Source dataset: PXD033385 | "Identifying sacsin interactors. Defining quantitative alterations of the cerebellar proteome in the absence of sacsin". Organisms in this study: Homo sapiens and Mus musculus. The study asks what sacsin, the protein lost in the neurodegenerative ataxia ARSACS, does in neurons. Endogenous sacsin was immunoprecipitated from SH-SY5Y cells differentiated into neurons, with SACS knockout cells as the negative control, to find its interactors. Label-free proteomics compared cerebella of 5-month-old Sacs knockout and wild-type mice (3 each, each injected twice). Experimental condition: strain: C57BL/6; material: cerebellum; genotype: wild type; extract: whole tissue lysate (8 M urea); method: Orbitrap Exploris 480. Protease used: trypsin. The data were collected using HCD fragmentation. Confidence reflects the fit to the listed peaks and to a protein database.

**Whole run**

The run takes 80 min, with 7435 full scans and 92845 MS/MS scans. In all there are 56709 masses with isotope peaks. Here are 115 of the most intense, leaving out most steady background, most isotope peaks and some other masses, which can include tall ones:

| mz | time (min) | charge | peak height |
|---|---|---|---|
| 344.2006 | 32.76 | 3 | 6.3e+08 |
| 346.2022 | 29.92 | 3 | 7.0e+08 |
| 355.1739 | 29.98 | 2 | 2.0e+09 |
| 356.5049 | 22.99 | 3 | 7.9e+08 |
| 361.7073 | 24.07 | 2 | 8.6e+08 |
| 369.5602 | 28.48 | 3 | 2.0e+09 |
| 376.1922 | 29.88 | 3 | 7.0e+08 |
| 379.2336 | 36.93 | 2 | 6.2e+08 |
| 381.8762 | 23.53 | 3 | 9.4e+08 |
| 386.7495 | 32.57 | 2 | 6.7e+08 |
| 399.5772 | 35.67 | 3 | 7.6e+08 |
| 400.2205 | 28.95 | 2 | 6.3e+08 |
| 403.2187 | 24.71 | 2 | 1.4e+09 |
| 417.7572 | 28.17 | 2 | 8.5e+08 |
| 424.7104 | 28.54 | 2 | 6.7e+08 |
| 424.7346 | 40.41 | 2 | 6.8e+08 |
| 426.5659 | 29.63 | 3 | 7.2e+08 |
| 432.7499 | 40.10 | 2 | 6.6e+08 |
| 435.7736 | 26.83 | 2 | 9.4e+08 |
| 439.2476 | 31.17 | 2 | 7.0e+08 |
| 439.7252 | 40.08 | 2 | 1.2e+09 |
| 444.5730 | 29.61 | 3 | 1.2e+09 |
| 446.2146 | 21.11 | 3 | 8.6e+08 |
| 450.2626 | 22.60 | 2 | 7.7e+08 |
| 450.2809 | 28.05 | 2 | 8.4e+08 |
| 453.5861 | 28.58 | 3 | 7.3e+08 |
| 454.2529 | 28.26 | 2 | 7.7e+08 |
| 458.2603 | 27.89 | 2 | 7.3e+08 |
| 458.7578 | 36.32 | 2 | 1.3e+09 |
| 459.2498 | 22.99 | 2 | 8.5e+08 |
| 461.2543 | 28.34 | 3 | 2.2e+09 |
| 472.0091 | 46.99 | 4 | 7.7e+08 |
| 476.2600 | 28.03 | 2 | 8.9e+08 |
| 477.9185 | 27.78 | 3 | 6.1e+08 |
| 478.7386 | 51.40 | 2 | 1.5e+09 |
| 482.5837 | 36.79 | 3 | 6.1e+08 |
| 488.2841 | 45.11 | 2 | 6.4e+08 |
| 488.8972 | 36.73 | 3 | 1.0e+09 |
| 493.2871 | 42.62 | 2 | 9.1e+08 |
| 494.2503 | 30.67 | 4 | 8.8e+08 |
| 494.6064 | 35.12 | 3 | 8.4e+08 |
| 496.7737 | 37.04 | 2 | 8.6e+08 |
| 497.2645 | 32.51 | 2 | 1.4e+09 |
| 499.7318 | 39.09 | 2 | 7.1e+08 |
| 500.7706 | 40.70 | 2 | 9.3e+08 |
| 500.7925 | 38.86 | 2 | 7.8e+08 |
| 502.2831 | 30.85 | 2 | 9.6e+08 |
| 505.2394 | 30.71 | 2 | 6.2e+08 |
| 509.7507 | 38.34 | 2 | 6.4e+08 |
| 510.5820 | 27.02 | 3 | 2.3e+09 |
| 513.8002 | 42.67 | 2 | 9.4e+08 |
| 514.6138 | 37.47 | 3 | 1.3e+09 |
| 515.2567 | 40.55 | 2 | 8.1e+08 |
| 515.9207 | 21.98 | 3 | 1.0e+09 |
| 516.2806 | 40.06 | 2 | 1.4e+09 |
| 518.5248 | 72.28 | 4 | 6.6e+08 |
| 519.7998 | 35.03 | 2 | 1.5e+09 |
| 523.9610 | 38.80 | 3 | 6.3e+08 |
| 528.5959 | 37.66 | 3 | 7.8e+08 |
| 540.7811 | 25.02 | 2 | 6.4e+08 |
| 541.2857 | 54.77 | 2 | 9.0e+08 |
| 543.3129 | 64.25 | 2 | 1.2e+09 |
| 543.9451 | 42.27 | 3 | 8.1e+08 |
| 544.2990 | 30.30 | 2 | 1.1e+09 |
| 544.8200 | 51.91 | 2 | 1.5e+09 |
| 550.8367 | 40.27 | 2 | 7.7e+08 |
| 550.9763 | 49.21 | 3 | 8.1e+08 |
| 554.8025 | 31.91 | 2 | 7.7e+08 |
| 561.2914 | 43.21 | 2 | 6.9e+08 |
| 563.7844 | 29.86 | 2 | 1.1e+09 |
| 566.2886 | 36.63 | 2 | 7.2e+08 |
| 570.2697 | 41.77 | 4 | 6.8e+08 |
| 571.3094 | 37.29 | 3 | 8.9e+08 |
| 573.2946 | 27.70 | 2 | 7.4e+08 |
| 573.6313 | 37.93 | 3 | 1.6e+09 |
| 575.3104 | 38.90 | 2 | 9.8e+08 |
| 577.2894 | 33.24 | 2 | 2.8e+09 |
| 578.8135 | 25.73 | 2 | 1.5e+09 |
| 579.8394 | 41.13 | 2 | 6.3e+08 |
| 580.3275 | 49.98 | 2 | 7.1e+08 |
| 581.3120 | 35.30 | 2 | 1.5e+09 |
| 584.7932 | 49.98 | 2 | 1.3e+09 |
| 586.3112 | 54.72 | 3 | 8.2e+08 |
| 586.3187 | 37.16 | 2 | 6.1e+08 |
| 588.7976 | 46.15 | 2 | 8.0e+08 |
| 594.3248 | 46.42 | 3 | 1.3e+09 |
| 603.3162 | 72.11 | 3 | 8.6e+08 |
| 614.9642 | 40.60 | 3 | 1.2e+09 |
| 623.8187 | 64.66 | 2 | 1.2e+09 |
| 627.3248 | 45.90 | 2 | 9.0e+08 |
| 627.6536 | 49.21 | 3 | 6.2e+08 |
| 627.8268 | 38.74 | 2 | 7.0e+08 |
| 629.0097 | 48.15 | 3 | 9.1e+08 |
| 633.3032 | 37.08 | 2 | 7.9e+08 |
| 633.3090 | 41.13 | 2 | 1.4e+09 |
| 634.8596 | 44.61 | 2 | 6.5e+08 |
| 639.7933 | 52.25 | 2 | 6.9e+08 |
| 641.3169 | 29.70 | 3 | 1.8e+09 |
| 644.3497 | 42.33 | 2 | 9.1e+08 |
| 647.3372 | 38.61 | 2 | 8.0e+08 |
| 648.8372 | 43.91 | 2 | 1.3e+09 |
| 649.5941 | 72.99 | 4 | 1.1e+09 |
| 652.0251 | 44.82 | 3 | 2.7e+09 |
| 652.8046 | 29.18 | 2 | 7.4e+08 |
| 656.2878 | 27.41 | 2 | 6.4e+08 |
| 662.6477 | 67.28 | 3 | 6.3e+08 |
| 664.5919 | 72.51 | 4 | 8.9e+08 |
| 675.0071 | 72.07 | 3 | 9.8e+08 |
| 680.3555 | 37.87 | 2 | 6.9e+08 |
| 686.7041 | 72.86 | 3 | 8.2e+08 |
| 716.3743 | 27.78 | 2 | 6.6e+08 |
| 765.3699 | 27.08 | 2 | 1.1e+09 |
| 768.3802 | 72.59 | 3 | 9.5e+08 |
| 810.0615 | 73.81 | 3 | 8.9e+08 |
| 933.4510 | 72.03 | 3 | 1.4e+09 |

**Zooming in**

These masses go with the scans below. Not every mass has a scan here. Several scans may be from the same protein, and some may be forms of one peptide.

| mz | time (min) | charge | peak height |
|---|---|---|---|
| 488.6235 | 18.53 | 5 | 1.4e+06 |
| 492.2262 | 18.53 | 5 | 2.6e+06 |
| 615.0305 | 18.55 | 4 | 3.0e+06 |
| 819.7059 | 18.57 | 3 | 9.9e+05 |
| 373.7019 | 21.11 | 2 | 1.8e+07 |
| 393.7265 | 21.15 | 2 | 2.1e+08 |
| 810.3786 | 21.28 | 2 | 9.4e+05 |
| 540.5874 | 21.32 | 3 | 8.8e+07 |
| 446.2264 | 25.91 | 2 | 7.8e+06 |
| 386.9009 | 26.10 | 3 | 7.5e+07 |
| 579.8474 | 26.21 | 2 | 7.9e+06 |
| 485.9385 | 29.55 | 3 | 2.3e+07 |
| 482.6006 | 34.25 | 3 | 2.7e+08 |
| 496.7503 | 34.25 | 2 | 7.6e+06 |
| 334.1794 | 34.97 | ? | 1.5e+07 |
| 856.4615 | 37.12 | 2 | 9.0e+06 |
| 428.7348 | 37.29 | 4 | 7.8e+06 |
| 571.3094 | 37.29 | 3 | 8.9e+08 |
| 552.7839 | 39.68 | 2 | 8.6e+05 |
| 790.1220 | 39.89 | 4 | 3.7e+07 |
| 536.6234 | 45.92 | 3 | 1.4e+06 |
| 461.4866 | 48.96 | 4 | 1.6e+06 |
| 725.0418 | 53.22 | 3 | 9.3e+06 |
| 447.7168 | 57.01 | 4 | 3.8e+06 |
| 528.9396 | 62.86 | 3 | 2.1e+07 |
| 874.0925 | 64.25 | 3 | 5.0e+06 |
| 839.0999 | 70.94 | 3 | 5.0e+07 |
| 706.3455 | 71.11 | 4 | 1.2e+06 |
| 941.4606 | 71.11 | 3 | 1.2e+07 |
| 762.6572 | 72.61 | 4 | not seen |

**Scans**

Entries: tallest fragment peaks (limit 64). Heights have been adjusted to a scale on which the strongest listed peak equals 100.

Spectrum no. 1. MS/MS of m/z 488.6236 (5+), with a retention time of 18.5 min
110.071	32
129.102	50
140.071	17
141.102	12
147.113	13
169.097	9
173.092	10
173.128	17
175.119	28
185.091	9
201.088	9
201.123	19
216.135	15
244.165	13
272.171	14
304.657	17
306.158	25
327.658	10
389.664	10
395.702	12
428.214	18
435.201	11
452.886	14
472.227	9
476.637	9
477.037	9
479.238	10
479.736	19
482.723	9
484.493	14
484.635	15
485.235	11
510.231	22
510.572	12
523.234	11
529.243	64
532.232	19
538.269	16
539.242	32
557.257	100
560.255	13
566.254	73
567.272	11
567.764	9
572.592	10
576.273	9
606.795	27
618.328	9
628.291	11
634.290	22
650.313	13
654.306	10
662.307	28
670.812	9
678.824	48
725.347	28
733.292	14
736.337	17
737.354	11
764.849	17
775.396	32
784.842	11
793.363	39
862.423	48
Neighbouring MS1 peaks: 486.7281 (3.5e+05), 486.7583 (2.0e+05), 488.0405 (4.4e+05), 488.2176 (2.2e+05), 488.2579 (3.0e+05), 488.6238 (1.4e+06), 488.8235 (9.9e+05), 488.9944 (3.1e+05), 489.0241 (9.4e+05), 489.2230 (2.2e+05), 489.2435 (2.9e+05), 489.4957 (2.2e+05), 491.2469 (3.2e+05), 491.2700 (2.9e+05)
Peak annotations: 557.257 b5, 529.243 y15+++, 678.824 y12++, 793.363 y15++, 539.242 b5-H2O, 110.071 immonium H, 725.347 b7, 175.119 y1, 606.795 y10++, 306.158 y2, 510.231 y14+++, 634.290 y5, 428.214 b4-H2O, 736.337 y13++, 764.849 y14++, 538.269 y9++, 216.135 int. SK, 452.886 y12+++, 650.313 y11++, 141.102 int. PA-CO, 628.291 y18+++, 784.842 y15-NH3++, 435.201 y3, 173.092 int. AE-CO, 654.306 b6, 327.658 b6++, 201.088 int. AE, 169.097 int. PA
Candidates:
* ETSKE[Dehydrated]PAEGGDGSHRLGDAQEMR (very low, 30%)
* ET[Dehydrated]SKEPAEGGDGSHRLGDAQEMR (very low, 30%)
* ETS[Dehydrated]KEPAEGGDGSHRLGDAQEMR (very low, 15%)
* E[Dehydrated]TSKEPAEGGDGSHRLGDAQEMR (very low, 10%)
* none of these (very low, 15%)
Same sequence; the site is what is uncertain.

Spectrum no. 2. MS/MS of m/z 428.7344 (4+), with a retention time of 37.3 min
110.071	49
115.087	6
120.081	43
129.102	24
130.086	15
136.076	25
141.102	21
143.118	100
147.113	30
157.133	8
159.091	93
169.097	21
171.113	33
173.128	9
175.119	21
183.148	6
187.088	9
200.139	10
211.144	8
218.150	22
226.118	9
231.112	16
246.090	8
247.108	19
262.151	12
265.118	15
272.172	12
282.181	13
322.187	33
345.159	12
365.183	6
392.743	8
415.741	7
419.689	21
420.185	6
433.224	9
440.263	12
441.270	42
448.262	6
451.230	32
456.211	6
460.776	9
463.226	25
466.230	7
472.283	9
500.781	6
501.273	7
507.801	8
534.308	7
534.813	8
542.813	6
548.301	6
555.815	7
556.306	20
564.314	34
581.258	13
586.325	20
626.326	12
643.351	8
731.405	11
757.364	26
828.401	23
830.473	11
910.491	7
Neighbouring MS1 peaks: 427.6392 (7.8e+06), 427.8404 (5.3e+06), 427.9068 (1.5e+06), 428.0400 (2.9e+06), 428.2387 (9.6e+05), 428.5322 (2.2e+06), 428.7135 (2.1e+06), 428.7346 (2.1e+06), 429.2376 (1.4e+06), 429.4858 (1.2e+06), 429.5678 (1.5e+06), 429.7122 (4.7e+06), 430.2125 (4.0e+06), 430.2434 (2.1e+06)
Peak annotations: 147.113 y1, 129.102 y1-H2O, 130.086 y1-NH3, 345.159 b3, 731.405 y6, 830.473 y7, 472.283 y8++, 246.090 b2, 507.801 y9++, 415.741 y7++
Candidates:
* NMVPQQALVIREGEK (fairly high, 90%)

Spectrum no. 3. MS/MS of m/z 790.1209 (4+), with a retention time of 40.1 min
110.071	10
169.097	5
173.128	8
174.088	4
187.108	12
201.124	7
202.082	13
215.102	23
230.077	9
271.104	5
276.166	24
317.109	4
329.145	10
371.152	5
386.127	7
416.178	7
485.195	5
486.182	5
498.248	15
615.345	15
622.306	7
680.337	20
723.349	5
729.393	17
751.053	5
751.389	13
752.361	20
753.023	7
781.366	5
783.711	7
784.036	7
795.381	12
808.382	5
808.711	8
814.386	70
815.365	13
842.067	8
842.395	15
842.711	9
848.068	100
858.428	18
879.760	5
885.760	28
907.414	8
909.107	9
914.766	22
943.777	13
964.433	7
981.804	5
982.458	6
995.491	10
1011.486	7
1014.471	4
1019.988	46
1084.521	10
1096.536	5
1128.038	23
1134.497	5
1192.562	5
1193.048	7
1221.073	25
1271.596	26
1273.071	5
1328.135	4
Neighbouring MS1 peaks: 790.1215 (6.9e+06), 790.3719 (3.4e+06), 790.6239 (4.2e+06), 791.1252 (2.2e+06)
Peak annotations: 848.068 y22+++, 814.386 y21+++, 1019.988 y17++, 885.760 y23+++, 1271.596 y22++, 1221.073 y21++, 276.166 y2, 1128.038 y19++, 215.102 b2, 914.766 y24+++, 680.337 y17+++, 752.361 y19+++, 858.428 y7, 729.393 y6, 498.248 y8++, 615.345 y5, 943.777 y25+++, 202.082 int. NS, 795.381 y20+++, 187.108 a2, 329.145 b3, 1084.521 y18++, 110.071 immonium H, 995.491 y8, 230.077 int. DN, 173.128 int. SL-CO, 416.178 b4, 1011.486 y17-NH3++, 201.124 int. SL, 622.306 y10++, 1192.562 y20++, 723.349 y18+++, 1096.536 y9, 485.195 b5-H2O, 486.182 b5-NH3, 981.804 y26+++, 174.088 int. NS-CO, 1328.135 y23++, 317.109 int. DNS
Candidates:
* VDNSSLTGESEPQTRSPEFTHENPLETR (high, 99%)

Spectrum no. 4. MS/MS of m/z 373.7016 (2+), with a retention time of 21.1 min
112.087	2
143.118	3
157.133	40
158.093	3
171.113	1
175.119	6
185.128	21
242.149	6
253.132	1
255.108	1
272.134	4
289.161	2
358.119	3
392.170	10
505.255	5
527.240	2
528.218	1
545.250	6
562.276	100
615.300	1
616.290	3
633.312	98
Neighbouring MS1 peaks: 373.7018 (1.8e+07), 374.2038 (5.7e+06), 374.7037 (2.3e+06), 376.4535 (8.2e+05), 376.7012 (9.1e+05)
Peak annotations: 562.276 y5, 633.312 y6, 157.133 a2, 185.128 b2, 392.170 y3, 175.119 y1, 242.149 b3, 545.250 y5-NH3, 505.255 y4, 272.134 y2-NH3, 143.118 int. GL-CO, 616.290 y6-NH3, 158.093 y1-NH3, 289.161 y2, 112.087 immonium R-NH3, 253.132 y4++, 171.113 int. GL
Candidates:
* IAGLCNR (high, 99%)

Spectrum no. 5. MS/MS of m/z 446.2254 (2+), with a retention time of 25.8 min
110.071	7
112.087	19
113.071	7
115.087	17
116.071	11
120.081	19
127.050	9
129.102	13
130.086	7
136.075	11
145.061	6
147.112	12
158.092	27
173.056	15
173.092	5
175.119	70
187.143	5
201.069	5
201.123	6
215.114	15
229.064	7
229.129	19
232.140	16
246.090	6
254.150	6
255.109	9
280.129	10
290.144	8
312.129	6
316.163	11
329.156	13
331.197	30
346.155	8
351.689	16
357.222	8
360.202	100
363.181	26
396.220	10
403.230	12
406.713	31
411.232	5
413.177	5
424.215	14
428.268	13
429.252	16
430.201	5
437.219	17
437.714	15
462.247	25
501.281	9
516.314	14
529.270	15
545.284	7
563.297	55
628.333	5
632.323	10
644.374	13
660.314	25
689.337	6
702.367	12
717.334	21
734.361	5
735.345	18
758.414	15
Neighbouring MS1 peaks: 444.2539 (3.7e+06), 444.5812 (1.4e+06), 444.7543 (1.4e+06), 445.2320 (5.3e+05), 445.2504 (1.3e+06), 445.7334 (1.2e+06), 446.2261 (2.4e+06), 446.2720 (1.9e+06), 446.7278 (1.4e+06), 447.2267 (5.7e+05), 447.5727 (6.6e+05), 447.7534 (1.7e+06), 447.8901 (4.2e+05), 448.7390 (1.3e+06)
Peak annotations: 360.202 y6++, 175.119 y1, 563.297 y5, 158.092 y1-NH3, 363.181 y3, 660.314 b6, 462.247 y4, 717.334 b7, 112.087 immonium R-NH3, 437.219 precursor-H2O++, 351.689 y6-NH3++, 232.140 y2, 215.114 y2-NH3, 529.270 b5, 437.714 precursor-NH3++, 173.056 b2, 329.156 b3, 702.367 y6-NH3, 501.281 a5, 346.155 y3-NH3, 357.222 int. RTV, 545.284 y5-H2O, 145.061 a2, 689.337 a7, 201.123 int. TV, 312.129 b3-NH3, 430.201 b4, 413.177 b4-NH3
Candidates:
* GDRTVMGR (high, 99%)

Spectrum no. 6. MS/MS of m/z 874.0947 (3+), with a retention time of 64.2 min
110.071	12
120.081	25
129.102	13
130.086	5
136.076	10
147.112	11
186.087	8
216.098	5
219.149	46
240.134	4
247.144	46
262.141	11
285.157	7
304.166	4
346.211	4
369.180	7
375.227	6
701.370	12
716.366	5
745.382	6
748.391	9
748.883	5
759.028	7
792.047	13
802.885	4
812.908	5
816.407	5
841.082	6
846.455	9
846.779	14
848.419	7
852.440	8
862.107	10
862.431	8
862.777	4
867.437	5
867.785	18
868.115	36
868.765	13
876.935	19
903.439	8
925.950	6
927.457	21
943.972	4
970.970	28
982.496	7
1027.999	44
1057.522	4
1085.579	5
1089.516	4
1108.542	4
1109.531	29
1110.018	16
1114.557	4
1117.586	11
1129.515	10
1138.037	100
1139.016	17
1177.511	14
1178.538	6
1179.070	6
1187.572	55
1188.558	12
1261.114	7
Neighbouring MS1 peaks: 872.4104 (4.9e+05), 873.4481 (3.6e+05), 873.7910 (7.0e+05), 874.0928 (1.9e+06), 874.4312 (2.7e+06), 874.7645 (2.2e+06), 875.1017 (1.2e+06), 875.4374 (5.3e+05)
Peak annotations: 1138.037 y20++, 1187.572 y21++, 247.144 b2, 219.149 a2, 1027.999 y18++, 1109.531 y19++, 970.970 y17++, 120.081 immonium F, 927.457 y16++, 876.935 y15++, 792.047 y21+++, 110.071 immonium H, 701.370 y6, 136.076 immonium Y, 1129.515 y20-NH3++, 748.391 y12++, 186.087 int. AN, 903.439 y8, 848.419 y14++, 759.028 y20+++, 1261.114 y22++, 1179.070 y21-NH3++, 816.407 y7, 812.908 y13++, 346.211 b3, 304.166 int. FVG, 1089.516 y9
Candidates:
* VFVGYNSTGAELRHWSDMLANPR (high, 99%)

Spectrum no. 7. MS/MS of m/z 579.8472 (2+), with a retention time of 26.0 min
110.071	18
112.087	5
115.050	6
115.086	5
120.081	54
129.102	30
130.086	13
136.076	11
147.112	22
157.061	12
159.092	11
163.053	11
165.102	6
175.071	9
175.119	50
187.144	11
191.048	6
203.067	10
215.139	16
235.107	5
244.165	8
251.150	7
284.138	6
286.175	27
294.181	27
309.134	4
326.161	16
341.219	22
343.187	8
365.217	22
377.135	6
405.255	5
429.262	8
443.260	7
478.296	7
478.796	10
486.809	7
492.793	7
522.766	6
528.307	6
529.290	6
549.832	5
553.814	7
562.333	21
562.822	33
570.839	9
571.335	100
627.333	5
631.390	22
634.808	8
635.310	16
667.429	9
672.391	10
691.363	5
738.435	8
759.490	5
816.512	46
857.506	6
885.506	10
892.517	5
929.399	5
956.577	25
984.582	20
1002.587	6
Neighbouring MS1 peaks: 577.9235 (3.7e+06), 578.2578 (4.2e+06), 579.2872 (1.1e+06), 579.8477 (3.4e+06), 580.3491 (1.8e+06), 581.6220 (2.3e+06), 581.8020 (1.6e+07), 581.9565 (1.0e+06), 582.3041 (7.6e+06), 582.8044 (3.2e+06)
Peak annotations: 571.335 precursor-NH3++, 120.081 immonium F, 175.119 y1, 816.512 y7, 956.577 a8, 631.390 y5, 984.582 b8, 326.161 b2-NH3, 159.092 immonium W, 885.506 b7, 570.839 precursor-H2O++, 343.187 b2, 738.435 b6, 478.296 y8-NH3++, 492.793 b8++, 486.809 y8++, 443.260 b7++, 528.307 b4, 759.490 y6, 112.087 immonium R-NH3
Candidates:
* WRGKPLFVR (high, 99%)

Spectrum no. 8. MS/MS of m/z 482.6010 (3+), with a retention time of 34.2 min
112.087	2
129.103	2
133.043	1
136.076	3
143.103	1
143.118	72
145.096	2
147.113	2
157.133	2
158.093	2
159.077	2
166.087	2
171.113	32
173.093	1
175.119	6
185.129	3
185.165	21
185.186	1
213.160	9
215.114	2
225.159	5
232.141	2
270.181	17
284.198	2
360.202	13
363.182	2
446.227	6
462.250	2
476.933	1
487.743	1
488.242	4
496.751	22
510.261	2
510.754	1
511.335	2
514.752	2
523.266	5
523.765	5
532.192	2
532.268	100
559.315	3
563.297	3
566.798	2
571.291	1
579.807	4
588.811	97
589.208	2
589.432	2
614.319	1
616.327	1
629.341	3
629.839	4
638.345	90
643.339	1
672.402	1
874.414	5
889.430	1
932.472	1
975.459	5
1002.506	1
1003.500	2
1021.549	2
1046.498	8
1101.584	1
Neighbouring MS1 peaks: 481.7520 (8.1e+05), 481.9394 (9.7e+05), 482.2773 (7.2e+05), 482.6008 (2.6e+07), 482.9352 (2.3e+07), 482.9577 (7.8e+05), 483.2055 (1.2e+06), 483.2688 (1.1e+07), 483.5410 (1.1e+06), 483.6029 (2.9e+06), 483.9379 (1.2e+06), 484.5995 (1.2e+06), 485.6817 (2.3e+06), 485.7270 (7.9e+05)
Relative to scan 5, this peptide measures about 554.34 Da heavier. The peaks in common include that scan's y1, y2, y3, y4, y5 and y6++.
Peak annotations: 532.268 y10++, 588.811 y11++, 638.345 y12++, 143.118 a2, 171.113 b2, 496.751 y9++, 185.165 int. IV-CO, 270.181 b3, 360.202 y6++, 213.160 int. IV, 1046.498 y10-NH3, 446.227 y8++, 175.119 y1, 523.765 y10-H2O++ 13C, 874.414 y8-NH3, 523.266 y10-H2O++, 975.459 y9-NH3, 579.807 y11-H2O++, 488.242 y9-NH3++, 629.839 y12-H2O++ 13C, 629.341 y12-H2O++, 563.297 y5, 185.129 int. IA, 157.133 int. IA-CO, 363.182 y3, 215.114 y2-NH3, 232.141 y2, 284.198 int. VIA, 158.093 y1-NH3, 462.250 y4, 145.096 int. AT-CO, 112.087 immonium R-NH3, 159.077 int. TG, 487.743 y9-H2O++, 173.093 int. AT
Candidates:
* GIVIATGDRTVMGR (high, 99%)

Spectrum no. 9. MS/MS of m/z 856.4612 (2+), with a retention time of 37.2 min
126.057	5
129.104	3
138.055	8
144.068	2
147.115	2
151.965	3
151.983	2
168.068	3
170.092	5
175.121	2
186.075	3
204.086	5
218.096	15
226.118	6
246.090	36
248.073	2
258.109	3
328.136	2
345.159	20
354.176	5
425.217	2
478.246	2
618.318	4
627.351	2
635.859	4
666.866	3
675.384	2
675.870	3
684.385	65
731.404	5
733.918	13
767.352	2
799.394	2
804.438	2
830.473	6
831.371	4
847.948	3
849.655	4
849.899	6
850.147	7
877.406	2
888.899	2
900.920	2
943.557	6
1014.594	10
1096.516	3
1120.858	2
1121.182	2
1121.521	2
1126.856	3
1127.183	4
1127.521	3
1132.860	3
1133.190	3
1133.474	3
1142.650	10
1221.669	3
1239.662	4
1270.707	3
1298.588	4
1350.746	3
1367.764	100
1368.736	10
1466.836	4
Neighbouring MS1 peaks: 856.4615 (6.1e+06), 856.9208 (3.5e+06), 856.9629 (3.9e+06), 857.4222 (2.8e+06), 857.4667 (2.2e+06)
The same neutral mass as scan 2, at another charge and at about the same time. Recurring here: that scan's b2, b3, y1, y6 and y7.
Peak annotations: 1367.764 y12, 684.385 y12++, 246.090 b2, 345.159 b3, 218.096 a2, 733.918 y13++, 1142.650 y10, 1014.594 y9, 830.473 y7, 943.557 y8, 226.118 int. PQ, 731.404 y6, 354.176 int. PQQ, 1466.836 y13, 618.318 y5, 635.859 y11++, 1350.746 y12-NH3, 1270.707 y11, 847.948 precursor-NH3++, 675.870 y12-NH3++, 147.115 y1, 627.351 y11-NH3++, 425.217 int. PQQA, 328.136 b3-NH3, 675.384 y12-H2O++
Candidates:
* NMVPQQALVIREGEK (high, 99%)

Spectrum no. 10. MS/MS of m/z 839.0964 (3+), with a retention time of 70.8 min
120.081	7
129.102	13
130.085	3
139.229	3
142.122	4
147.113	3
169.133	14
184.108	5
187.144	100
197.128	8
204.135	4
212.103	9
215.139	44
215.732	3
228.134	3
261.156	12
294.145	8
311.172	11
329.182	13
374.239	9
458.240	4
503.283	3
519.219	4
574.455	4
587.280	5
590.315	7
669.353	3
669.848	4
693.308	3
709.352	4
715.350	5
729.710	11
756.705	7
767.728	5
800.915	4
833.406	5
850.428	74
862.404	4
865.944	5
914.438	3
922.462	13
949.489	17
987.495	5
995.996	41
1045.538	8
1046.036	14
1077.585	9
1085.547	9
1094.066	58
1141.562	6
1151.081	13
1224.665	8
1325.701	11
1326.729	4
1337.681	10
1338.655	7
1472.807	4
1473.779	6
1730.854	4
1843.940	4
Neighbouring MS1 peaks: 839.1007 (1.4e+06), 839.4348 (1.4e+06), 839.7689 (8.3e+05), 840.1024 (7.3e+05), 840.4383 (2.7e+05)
Peak annotations: 187.144 a2, 850.428 y8, 1094.066 y19++, 215.139 b2, 995.996 y17++, 949.489 y9, 1046.036 y18++ 13C, 922.462 y16++, 329.182 b3, 129.102 y1-H2O, 1151.081 y20++, 261.156 y3, 1325.701 y12, 311.172 b3-H2O, 729.710 y19+++, 212.103 int. NP, 374.239 y4, 1085.547 y19-NH3++, 1077.585 y10, 1045.538 y18++, 197.128 b2-H2O, 1224.665 y11, 120.081 immonium F, 590.315 y6, 587.280 int. PVFNE, 987.495 y17-NH3++, 184.108 int. NP-CO, 767.728 y20+++, 833.406 y8-NH3, 204.135 y2, 1472.807 y13, 1843.940 y16, 519.219 int. FNEQ, 800.915 y14++, 458.240 int. NPVF, 147.113 y1, 503.283 y5, 228.134 int. LN, 130.085 y1-NH3
Candidates:
* TLNPVFNEQFTFKVPYSELGGK (high, 99%)

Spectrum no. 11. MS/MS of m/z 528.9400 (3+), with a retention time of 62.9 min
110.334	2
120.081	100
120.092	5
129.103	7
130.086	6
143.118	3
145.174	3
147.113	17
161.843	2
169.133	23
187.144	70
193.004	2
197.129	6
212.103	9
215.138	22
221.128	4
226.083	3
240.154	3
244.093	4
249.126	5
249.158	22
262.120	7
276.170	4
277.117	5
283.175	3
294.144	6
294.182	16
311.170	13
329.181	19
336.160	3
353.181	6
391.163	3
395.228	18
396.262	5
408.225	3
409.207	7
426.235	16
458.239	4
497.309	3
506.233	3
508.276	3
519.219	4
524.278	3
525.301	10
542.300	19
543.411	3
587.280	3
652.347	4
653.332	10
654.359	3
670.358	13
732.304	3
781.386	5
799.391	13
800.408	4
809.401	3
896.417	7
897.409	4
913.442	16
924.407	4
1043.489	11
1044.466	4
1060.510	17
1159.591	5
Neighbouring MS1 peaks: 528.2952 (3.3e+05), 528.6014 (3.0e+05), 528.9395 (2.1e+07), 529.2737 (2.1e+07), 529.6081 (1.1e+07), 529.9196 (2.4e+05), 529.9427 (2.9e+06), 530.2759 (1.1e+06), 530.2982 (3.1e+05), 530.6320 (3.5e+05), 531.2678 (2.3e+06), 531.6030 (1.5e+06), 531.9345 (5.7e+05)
Against scan 10, the neutral mass is about 930.47 Da lighter. The peaks in common include that scan's b2, b3 and y1. Shifted by that mass: scan 10's y12 to 395.228 (y3 here).
Peak annotations: 120.081 immonium F, 187.144 a2, 215.138 b2, 329.181 b3, 542.300 y4, 395.228 y3, 1060.510 y8, 147.113 y1, 294.182 y2, 426.235 b4, 913.442 y7, 311.170 b3-H2O, 799.391 y6, 670.358 y5, 1043.489 y8-NH3, 525.301 b5, 653.332 y5-NH3, 212.103 int. NP, 896.417 y7-NH3, 129.103 y1-H2O, 409.207 b4-NH3, 262.120 int. FN, 197.129 b2-H2O, 130.086 y1-NH3, 1159.591 y9, 781.386 y6-H2O, 652.347 y5-H2O, 276.170 y2-H2O, 519.219 int. FNEQ, 244.093 int. NE, 458.239 int. NPVF, 497.309 a5, 508.276 b5-NH3, 391.163 int. FNE, 524.278 y4-H2O, 408.225 b4-H2O, 226.083 int. NE-H2O, 587.280 int. PVFNE, 654.359 b6-H2O
Candidates:
* TLNPVFNEQFTFK (high, 99%)

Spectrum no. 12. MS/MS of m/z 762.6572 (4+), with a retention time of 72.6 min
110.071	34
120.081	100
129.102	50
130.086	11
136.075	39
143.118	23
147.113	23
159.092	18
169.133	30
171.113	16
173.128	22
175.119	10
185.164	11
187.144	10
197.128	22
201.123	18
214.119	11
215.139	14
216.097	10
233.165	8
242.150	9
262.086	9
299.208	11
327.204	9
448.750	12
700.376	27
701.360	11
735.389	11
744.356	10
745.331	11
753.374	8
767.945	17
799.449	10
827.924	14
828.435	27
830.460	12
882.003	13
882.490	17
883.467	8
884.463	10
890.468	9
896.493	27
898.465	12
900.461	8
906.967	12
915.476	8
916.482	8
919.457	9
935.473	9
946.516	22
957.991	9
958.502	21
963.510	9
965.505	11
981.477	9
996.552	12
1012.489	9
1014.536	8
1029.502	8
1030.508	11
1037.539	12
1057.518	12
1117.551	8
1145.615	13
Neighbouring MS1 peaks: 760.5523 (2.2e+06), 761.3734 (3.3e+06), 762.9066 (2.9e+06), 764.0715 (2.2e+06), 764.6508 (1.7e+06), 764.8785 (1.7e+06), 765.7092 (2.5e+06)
Peak annotations: 129.102 a2, 896.493 y8, 700.376 y6, 946.516 y17++, 767.945 y14++, 882.003 y16++, 1057.518 b11, 448.750 y8++, 299.208 a4, 214.119 b3, 175.119 y1, 799.449 y7, 327.204 b4
Candidates:
* GVGIISEGNETVEDIAARLNIPVSQVNPR (fairly high, 90%)

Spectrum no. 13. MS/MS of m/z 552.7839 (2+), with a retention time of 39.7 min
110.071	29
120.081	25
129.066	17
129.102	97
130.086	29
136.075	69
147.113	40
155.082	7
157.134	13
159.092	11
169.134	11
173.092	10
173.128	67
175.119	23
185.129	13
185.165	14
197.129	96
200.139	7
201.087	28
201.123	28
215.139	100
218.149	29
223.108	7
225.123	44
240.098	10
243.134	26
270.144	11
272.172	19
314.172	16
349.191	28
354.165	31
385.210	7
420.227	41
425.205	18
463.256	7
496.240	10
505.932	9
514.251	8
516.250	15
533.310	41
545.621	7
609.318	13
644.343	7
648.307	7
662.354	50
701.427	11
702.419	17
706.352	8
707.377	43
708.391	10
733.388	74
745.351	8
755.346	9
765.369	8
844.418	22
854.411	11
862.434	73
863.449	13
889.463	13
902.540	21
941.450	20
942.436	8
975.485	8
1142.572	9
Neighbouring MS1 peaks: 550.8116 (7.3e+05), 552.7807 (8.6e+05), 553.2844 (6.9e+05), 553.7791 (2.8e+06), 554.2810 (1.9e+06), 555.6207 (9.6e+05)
Peak annotations: 215.139 a2, 129.102 y1-H2O, 733.388 y7, 862.434 y8, 662.354 y6, 225.123 b2-H2O, 420.227 y4, 533.310 y5, 147.113 y1, 354.165 b3-H2O, 218.149 y2, 130.086 y1-NH3, 201.123 y2-NH3, 349.191 y3, 201.087 int. EA, 243.134 b2, 844.418 y8-H2O, 425.205 b4-H2O, 314.172 int. LEA, 185.129 int. LA, 157.134 int. LA-CO, 173.092 int. EA-CO, 200.139 y2-H2O, 385.210 int. AELA, 644.343 y6-H2O
Candidates:
* ELEAELAMAK (high, 99%)

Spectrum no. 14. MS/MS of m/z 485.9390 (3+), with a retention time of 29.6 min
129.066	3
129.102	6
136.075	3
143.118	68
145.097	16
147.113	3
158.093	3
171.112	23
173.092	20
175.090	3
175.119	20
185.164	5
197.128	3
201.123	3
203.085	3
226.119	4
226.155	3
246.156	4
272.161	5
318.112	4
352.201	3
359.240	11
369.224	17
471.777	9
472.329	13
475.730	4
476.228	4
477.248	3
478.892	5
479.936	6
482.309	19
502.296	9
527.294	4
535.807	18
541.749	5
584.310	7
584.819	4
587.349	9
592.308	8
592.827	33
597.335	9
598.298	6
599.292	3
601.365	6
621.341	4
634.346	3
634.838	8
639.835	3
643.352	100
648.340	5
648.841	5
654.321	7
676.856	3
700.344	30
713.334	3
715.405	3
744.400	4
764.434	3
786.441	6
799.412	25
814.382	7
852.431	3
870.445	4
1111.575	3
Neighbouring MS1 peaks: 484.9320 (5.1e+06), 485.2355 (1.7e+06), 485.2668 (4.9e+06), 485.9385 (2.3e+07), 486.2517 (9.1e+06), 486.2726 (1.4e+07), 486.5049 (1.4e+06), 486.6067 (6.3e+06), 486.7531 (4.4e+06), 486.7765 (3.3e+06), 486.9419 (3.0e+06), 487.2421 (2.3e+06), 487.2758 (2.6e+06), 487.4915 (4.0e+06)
Peak annotations: 643.352 y11++, 143.118 a2, 592.827 y10++, 171.112 b2, 175.119 y1, 535.807 y9++, 359.240 y3, 471.777 y8++, 587.349 y5, 634.838 y11-NH3++, 584.310 y10-NH3++, 479.936 precursor-H2O+++, 786.441 y7, 272.161 b3, 527.294 y9-NH3++, 246.156 y2, 852.431 b8-NH3, 158.093 y1-NH3, 715.405 y6, 634.346 y11-H2O++
Candidates:
* GLTNQRAQDILAR (high, 99%)
Looks chimeric with: KPPPDGPYVEVVR (3+, m/z 484.93): 226.155 b2, 502.296 y4, 592.308 b6, 601.365 y5, 764.434 y6

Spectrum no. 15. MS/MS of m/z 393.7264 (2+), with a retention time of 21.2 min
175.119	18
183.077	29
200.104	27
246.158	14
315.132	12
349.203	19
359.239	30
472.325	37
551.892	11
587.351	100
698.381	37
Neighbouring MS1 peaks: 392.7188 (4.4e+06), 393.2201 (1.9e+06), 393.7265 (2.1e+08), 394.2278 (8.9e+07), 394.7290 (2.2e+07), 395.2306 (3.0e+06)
Relative to scan 14, this peptide measures about 669.36 Da lighter. Recurring here: that scan's y1, y2, y3 and y5.
Peak annotations: 587.351 y5, 472.325 y4, 698.381 y6-NH3, 359.239 y3, 183.077 b2-NH3, 200.104 b2, 349.203 y6-H2O++, 175.119 y1, 246.158 y2, 315.132 b3
Candidates:
* AQDILAR (high, 99%)

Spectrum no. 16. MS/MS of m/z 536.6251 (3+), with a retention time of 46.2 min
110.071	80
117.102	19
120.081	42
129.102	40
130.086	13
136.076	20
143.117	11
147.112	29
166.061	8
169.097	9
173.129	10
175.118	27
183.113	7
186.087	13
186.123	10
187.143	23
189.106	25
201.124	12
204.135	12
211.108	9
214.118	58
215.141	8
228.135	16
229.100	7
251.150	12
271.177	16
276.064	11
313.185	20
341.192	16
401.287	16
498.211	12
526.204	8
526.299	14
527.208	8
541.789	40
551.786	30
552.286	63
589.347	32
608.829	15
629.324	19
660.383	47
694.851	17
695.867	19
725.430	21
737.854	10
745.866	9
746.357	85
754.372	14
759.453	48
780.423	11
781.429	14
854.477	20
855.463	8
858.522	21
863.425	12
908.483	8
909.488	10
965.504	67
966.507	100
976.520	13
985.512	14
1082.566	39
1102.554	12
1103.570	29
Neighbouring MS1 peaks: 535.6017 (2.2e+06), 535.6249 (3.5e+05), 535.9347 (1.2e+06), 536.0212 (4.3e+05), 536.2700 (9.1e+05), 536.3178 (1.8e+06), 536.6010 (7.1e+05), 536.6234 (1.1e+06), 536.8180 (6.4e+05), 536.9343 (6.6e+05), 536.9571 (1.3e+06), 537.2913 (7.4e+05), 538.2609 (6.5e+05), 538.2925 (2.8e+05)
Peak annotations: 110.071 immonium H, 129.102 y1-H2O, 541.789 y10++, 1082.566 y10, 147.112 y1, 725.430 y7, 854.477 y8, 228.135 b2, 341.192 y3, 985.512 y9, 526.299 b6, 130.086 y1-NH3, 186.087 int. GAG, 204.135 y2, 186.123 y2-H2O, 211.108 b2-NH3
Candidates:
* VQGAGLPMESAILHGK (high, 99%)

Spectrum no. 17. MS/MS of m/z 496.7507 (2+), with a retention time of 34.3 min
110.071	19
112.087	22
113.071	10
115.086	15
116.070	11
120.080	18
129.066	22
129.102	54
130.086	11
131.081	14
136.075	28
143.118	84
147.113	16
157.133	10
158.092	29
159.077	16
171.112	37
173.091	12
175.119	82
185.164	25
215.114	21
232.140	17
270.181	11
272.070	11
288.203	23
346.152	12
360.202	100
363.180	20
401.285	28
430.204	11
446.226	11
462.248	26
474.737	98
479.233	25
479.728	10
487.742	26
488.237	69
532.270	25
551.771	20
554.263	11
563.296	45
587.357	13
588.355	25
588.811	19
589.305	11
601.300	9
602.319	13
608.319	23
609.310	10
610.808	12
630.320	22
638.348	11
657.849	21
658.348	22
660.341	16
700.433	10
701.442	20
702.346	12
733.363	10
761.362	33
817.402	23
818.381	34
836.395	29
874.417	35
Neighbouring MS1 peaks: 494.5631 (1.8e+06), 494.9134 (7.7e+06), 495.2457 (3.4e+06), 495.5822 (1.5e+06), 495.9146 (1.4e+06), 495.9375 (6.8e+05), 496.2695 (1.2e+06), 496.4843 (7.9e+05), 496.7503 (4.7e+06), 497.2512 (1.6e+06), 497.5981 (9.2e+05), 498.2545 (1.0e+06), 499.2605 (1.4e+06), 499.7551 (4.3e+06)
Against scan 5, the neutral mass is about 101.05 Da heavier. Shared peaks include scan 5's y1, y2, y3, y4, y5 and y6++. Moved by the same mass: that scan's b3 to 430.204 (b4 here), b5 to 630.320 (b6 here), b6 to 761.362 (b7 here), b7 to 818.381 (b8 here).
Peak annotations: 360.202 y6++, 175.119 y1, 488.237 precursor-NH3++, 563.296 y5, 874.417 y8-NH3, 818.381 b8, 761.362 b7, 158.092 y1-NH3, 487.742 precursor-H2O++, 462.248 y4, 817.402 y7-NH3, 630.320 b6, 112.087 immonium R-NH3, 215.114 y2-NH3, 363.180 y3, 232.140 y2, 159.077 b2, 131.081 a2, 346.152 y3-NH3, 430.204 b4, 446.226 y8++, 733.363 a7
Candidates:
* TGDRTVMGR (high, 99%)

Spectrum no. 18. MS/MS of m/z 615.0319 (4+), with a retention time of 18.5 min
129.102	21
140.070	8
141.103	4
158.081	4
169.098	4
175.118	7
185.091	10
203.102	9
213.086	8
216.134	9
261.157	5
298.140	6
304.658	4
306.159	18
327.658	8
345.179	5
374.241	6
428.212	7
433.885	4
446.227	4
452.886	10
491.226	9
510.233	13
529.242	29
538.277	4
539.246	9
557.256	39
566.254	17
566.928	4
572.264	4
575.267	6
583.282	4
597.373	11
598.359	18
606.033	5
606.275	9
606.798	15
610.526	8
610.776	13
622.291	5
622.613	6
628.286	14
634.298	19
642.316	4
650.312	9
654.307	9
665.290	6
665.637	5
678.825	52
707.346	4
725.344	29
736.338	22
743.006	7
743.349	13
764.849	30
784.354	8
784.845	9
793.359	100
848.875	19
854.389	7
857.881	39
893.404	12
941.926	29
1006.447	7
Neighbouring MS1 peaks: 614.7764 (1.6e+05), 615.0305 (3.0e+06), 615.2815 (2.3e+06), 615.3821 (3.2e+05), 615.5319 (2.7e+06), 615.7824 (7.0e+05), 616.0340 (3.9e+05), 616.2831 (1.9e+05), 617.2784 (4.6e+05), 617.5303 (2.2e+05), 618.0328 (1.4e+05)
Peak annotations: 793.359 y15++, 678.825 y12++, 557.256 b5-H2O, 857.881 y16++, 764.849 y14++, 941.926 y18++, 529.242 y15+++, 725.344 b7-H2O, 736.338 y13++, 634.298 y5, 848.875 y16-H2O++, 306.159 y2, 606.798 y10++, 628.286 y18+++, 510.233 y14+++, 610.776 precursor-NH3++++, 743.349 b7, 893.404 y17++, 452.886 y12+++, 650.312 y11++, 216.134 int. SK, 203.102 a2, 784.845 y15-NH3++, 491.226 y13+++, 654.307 b6-H2O, 610.526 precursor-H2O++++, 327.658 b6-H2O++, 784.354 y15-H2O++, 213.086 b2-H2O, 743.006 y21+++, 175.118 y1, 428.212 b4-H2O, 1006.447 y19++, 854.389 b8-H2O, 298.140 int. EPA, 575.267 b5, 345.179 int. SKE, 169.098 int. PA, 141.103 int. PA-CO, 446.227 b4
Candidates:
* ETSKEPAEGGDGSHRLGDAQEMR (high, 99%)

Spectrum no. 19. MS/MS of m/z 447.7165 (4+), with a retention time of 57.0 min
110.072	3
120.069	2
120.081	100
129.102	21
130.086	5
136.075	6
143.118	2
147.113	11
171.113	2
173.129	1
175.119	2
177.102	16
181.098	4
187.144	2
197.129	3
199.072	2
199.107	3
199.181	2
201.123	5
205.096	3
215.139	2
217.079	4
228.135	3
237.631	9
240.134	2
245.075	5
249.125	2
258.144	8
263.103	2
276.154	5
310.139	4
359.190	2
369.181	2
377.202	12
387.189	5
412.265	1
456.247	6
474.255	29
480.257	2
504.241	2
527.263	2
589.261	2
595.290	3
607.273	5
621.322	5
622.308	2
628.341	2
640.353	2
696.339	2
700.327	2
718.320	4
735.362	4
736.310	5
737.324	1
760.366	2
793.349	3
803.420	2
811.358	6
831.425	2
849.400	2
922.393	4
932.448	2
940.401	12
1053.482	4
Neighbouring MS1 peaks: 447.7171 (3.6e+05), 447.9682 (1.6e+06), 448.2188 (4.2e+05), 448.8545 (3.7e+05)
Peak annotations: 120.081 immonium F, 474.255 y4, 129.102 y1-H2O, 177.102 a2, 377.202 y3, 940.401 b8, 147.113 y1, 237.631 y4++, 258.144 y2-H2O, 811.358 b7, 456.247 y4-H2O, 621.322 y5, 276.154 y2, 245.075 int. DE, 130.086 y1-NH3, 217.079 int. DT, 735.362 y6, 181.098 int. PT-H2O, 922.393 b8-H2O, 1053.482 b9, 595.290 b5, 199.107 int. PT, 205.096 b2, 228.135 int. LN, 793.349 b7-H2O, 359.190 y3-H2O, 171.113 int. PT-CO, 480.257 b4, 831.425 y7-NH3, 199.072 int. DT-H2O, 696.339 b6, 263.103 int. FD, 504.241 int. ELNF
Candidates:
* GFKFDTDELNFPTEK (high, 99%)

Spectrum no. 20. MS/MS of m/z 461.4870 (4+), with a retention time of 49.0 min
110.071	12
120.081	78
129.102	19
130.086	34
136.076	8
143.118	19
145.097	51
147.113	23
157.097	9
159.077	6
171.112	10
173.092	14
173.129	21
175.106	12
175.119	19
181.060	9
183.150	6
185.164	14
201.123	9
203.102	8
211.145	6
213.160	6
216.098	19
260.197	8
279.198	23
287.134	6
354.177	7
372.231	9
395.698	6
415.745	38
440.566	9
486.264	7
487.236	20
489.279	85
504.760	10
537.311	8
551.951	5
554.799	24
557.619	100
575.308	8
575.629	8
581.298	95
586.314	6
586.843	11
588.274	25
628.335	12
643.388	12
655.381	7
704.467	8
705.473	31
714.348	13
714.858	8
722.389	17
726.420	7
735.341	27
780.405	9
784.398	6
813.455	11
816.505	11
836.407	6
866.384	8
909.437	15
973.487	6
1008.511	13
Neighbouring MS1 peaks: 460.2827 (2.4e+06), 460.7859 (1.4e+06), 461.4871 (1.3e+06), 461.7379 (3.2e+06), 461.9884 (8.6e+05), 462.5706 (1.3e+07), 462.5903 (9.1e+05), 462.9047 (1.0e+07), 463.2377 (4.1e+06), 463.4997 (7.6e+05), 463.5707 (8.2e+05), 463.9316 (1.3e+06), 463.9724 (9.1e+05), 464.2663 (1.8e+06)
Peak annotations: 557.619 y14+++, 581.298 y15+++, 489.279 y8++, 120.081 immonium F, 145.097 a2, 415.745 y7++, 735.341 b7, 588.274 b6, 554.799 y9++, 279.198 y4++, 175.119 y1, 173.092 b2, 628.335 y10++, 813.455 y7-NH3, 372.231 y6++, 866.384 b8, 726.420 y6-NH3, 655.381 y5-NH3, 159.077 int. AS
Candidates:
* TASRGDFMFSADRLIR (high, 99%)

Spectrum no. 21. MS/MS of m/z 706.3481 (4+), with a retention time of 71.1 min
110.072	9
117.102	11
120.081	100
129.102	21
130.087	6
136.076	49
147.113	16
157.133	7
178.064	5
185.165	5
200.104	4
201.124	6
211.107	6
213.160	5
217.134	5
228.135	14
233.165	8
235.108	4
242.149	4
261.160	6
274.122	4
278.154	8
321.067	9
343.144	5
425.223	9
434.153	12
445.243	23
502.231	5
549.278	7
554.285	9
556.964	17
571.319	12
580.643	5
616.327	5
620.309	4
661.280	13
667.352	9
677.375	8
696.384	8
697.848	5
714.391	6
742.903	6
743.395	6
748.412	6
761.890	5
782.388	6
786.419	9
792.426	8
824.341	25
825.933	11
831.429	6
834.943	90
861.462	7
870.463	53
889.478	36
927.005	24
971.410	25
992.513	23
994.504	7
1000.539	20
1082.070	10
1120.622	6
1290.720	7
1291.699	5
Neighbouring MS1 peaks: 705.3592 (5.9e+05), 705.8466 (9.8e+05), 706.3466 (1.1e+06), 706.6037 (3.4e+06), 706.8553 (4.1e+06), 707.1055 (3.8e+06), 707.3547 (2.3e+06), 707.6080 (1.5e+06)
Peak annotations: 120.081 immonium F, 136.076 immonium Y, 889.478 y7, 445.243 y7++, 129.102 y1-H2O, 147.113 y1, 571.319 b5, 792.426 y6, 994.504 b8, 831.429 b7, 130.087 y1-NH3, 502.231 int. PFEQ
Candidates:
* KNTLNPYYNESFSFEVPFEQIQK (fairly high, 90%)

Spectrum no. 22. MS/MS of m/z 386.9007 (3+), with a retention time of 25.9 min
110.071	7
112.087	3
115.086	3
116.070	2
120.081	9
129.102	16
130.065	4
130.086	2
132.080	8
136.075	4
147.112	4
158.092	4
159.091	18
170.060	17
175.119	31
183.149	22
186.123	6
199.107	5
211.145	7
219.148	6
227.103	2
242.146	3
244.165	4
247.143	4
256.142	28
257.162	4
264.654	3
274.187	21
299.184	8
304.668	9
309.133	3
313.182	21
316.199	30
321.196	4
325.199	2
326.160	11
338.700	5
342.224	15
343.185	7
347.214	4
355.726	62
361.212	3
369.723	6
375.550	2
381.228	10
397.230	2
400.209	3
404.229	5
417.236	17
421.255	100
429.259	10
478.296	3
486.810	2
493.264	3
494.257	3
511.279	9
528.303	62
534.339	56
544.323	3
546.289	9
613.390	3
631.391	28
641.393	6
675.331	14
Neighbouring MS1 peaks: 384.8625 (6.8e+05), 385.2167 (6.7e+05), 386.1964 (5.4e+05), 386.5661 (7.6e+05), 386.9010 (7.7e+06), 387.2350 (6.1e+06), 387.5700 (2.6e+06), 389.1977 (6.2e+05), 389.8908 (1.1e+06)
Same neutral mass as scan 7, in a different charge state and at about the same time. Recurring here: that scan's b2, b4, y1, y5 and y8++.
Peak annotations: 421.255 y3, 528.303 b4, 534.339 y4, 175.119 y1, 316.199 y5++, 631.391 y5, 256.142 b4-NH3++, 183.149 int. PL-CO, 313.182 b5++, 274.187 y2, 159.091 immonium W, 342.224 int. RGK, 326.160 b2-NH3, 381.228 precursor-NH3+++, 120.081 immonium F, 511.279 b4-NH3, 304.668 b5-NH3++, 211.145 int. PL, 343.185 b2, 219.148 int. FV-CO, 186.123 int. GK, 369.723 b6++, 404.229 y3-NH3, 158.092 y1-NH3, 247.143 int. FV, 257.162 y2-NH3, 478.296 y8-NH3++, 400.209 b3, 112.087 immonium R-NH3, 361.212 b6-NH3++, 264.654 b4++, 486.810 y8++
Candidates:
* WRGKPLFVR (high, 99%)

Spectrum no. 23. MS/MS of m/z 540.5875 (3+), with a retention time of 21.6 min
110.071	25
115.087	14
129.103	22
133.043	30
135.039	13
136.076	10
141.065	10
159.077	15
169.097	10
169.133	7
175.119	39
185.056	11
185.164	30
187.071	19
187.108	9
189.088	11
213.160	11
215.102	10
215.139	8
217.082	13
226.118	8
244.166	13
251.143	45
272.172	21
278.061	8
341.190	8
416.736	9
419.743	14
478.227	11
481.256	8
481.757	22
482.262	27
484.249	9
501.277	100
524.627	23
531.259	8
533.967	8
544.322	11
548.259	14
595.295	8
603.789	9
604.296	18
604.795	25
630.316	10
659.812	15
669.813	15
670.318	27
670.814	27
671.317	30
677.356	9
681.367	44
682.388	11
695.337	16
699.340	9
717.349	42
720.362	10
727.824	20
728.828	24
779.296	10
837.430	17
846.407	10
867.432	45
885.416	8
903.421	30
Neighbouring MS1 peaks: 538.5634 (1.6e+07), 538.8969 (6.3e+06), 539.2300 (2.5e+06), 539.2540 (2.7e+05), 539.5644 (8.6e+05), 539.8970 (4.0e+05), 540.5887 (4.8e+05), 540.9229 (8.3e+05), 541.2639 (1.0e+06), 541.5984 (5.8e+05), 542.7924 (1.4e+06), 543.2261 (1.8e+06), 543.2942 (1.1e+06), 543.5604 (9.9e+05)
Peak annotations: 501.277 y4, 251.143 y4++, 717.349 b7, 175.119 y1, 903.421 b9, 846.407 y7, 630.316 y5, 215.102 b2, 699.340 b7-H2O, 187.108 a2, 484.249 y4-NH3, 885.416 y8-H2O
Candidates:
* VDNSSLTGESEPQTR (high, 99%)

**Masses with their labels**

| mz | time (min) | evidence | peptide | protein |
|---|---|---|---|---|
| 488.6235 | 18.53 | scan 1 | ETSKE[Dehydrated]PAEGGDGSHRLGDAQEMR (site uncertain) | Vat1l |
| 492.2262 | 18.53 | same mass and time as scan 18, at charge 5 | ETSKEPAEGGDGSHRLGDAQEMR | Vat1l |
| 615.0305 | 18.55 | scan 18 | ETSKEPAEGGDGSHRLGDAQEMR | Vat1l |
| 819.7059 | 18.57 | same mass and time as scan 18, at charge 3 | ETSKEPAEGGDGSHRLGDAQEMR | Vat1l |
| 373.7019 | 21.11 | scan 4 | IAGLCNR | Atp1a2 (or a close relative) |
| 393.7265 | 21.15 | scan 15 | AQDILAR | Atp1a2 |
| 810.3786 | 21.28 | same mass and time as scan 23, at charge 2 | VDNSSLTGESEPQTR | Atp1a2 (or a close relative) |
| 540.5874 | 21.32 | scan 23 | VDNSSLTGESEPQTR | Atp1a2 (or a close relative) |
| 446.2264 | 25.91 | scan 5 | GDRTVMGR | Atp1a2 (or a close relative) |
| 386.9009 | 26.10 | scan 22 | WRGKPLFVR | Uqcrfs1 (or a close relative) |
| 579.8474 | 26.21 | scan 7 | WRGKPLFVR | Uqcrfs1 (or a close relative) |
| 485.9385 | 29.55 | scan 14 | GLTNQRAQDILAR | Atp1a2 |
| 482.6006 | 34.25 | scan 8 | GIVIATGDRTVMGR | Atp1a2 |
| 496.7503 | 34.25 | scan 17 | TGDRTVMGR | Atp1a2 (or a close relative) |
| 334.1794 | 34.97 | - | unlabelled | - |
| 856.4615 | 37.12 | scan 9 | NMVPQQALVIREGEK | Atp1a2 (or a close relative) |
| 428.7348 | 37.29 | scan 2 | NMVPQQALVIREGEK | Atp1a2 (or a close relative) |
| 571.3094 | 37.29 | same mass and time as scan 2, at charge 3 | NMVPQQALVIREGEK | Atp1a2 (or a close relative) |
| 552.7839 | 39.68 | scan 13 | ELEAELAMAK | Kazn |
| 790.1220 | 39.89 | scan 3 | VDNSSLTGESEPQTRSPEFTHENPLETR | Atp1a2 |
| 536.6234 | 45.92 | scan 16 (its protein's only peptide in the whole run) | VQGAGLPMESAILHGK | Tgfbrap1 (rests on one peptide) |
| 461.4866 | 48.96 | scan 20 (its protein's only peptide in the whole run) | TASRGDFMFSADRLIR | Uprt (rests on one peptide) |
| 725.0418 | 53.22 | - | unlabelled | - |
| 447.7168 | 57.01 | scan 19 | GFKFDTDELNFPTEK | Atp1a2 |
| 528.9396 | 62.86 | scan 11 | TLNPVFNEQFTFK | Syt1 |
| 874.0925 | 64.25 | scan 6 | VFVGYNSTGAELRHWSDMLANPR | Syt1 |
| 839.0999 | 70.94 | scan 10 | TLNPVFNEQFTFKVPYSELGGK | Syt1 |
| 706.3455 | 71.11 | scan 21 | KNTLNPYYNESFSFEVPFEQIQK | Syt1 |
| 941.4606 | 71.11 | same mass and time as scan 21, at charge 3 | KNTLNPYYNESFSFEVPFEQIQK | Syt1 |
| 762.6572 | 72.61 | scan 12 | GVGIISEGNETVEDIAARLNIPVSQVNPR | Atp1a2 (or a close relative) |

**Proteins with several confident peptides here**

- Scans 2, 3, 4, 5, 8, 9, 12, 14, 15, 17, 19 and 23: 11 peptides of Sodium/potassium-transporting ATPase subunit alpha-2 (Atp1a2, Q6PIE5). These scans cover residues 60-72, 161-175, 211-238, 254-267, 422-428, 565-579 and 627-655 of its 1020 residues. 6 of the peptides could also come from a close relative.
- Scans 6, 10, 11 and 21: 4 peptides of Synaptotagmin-1 (Syt1, P46096). These scans cover residues 201-222, 332-354 and 376-398 of its 421 residues.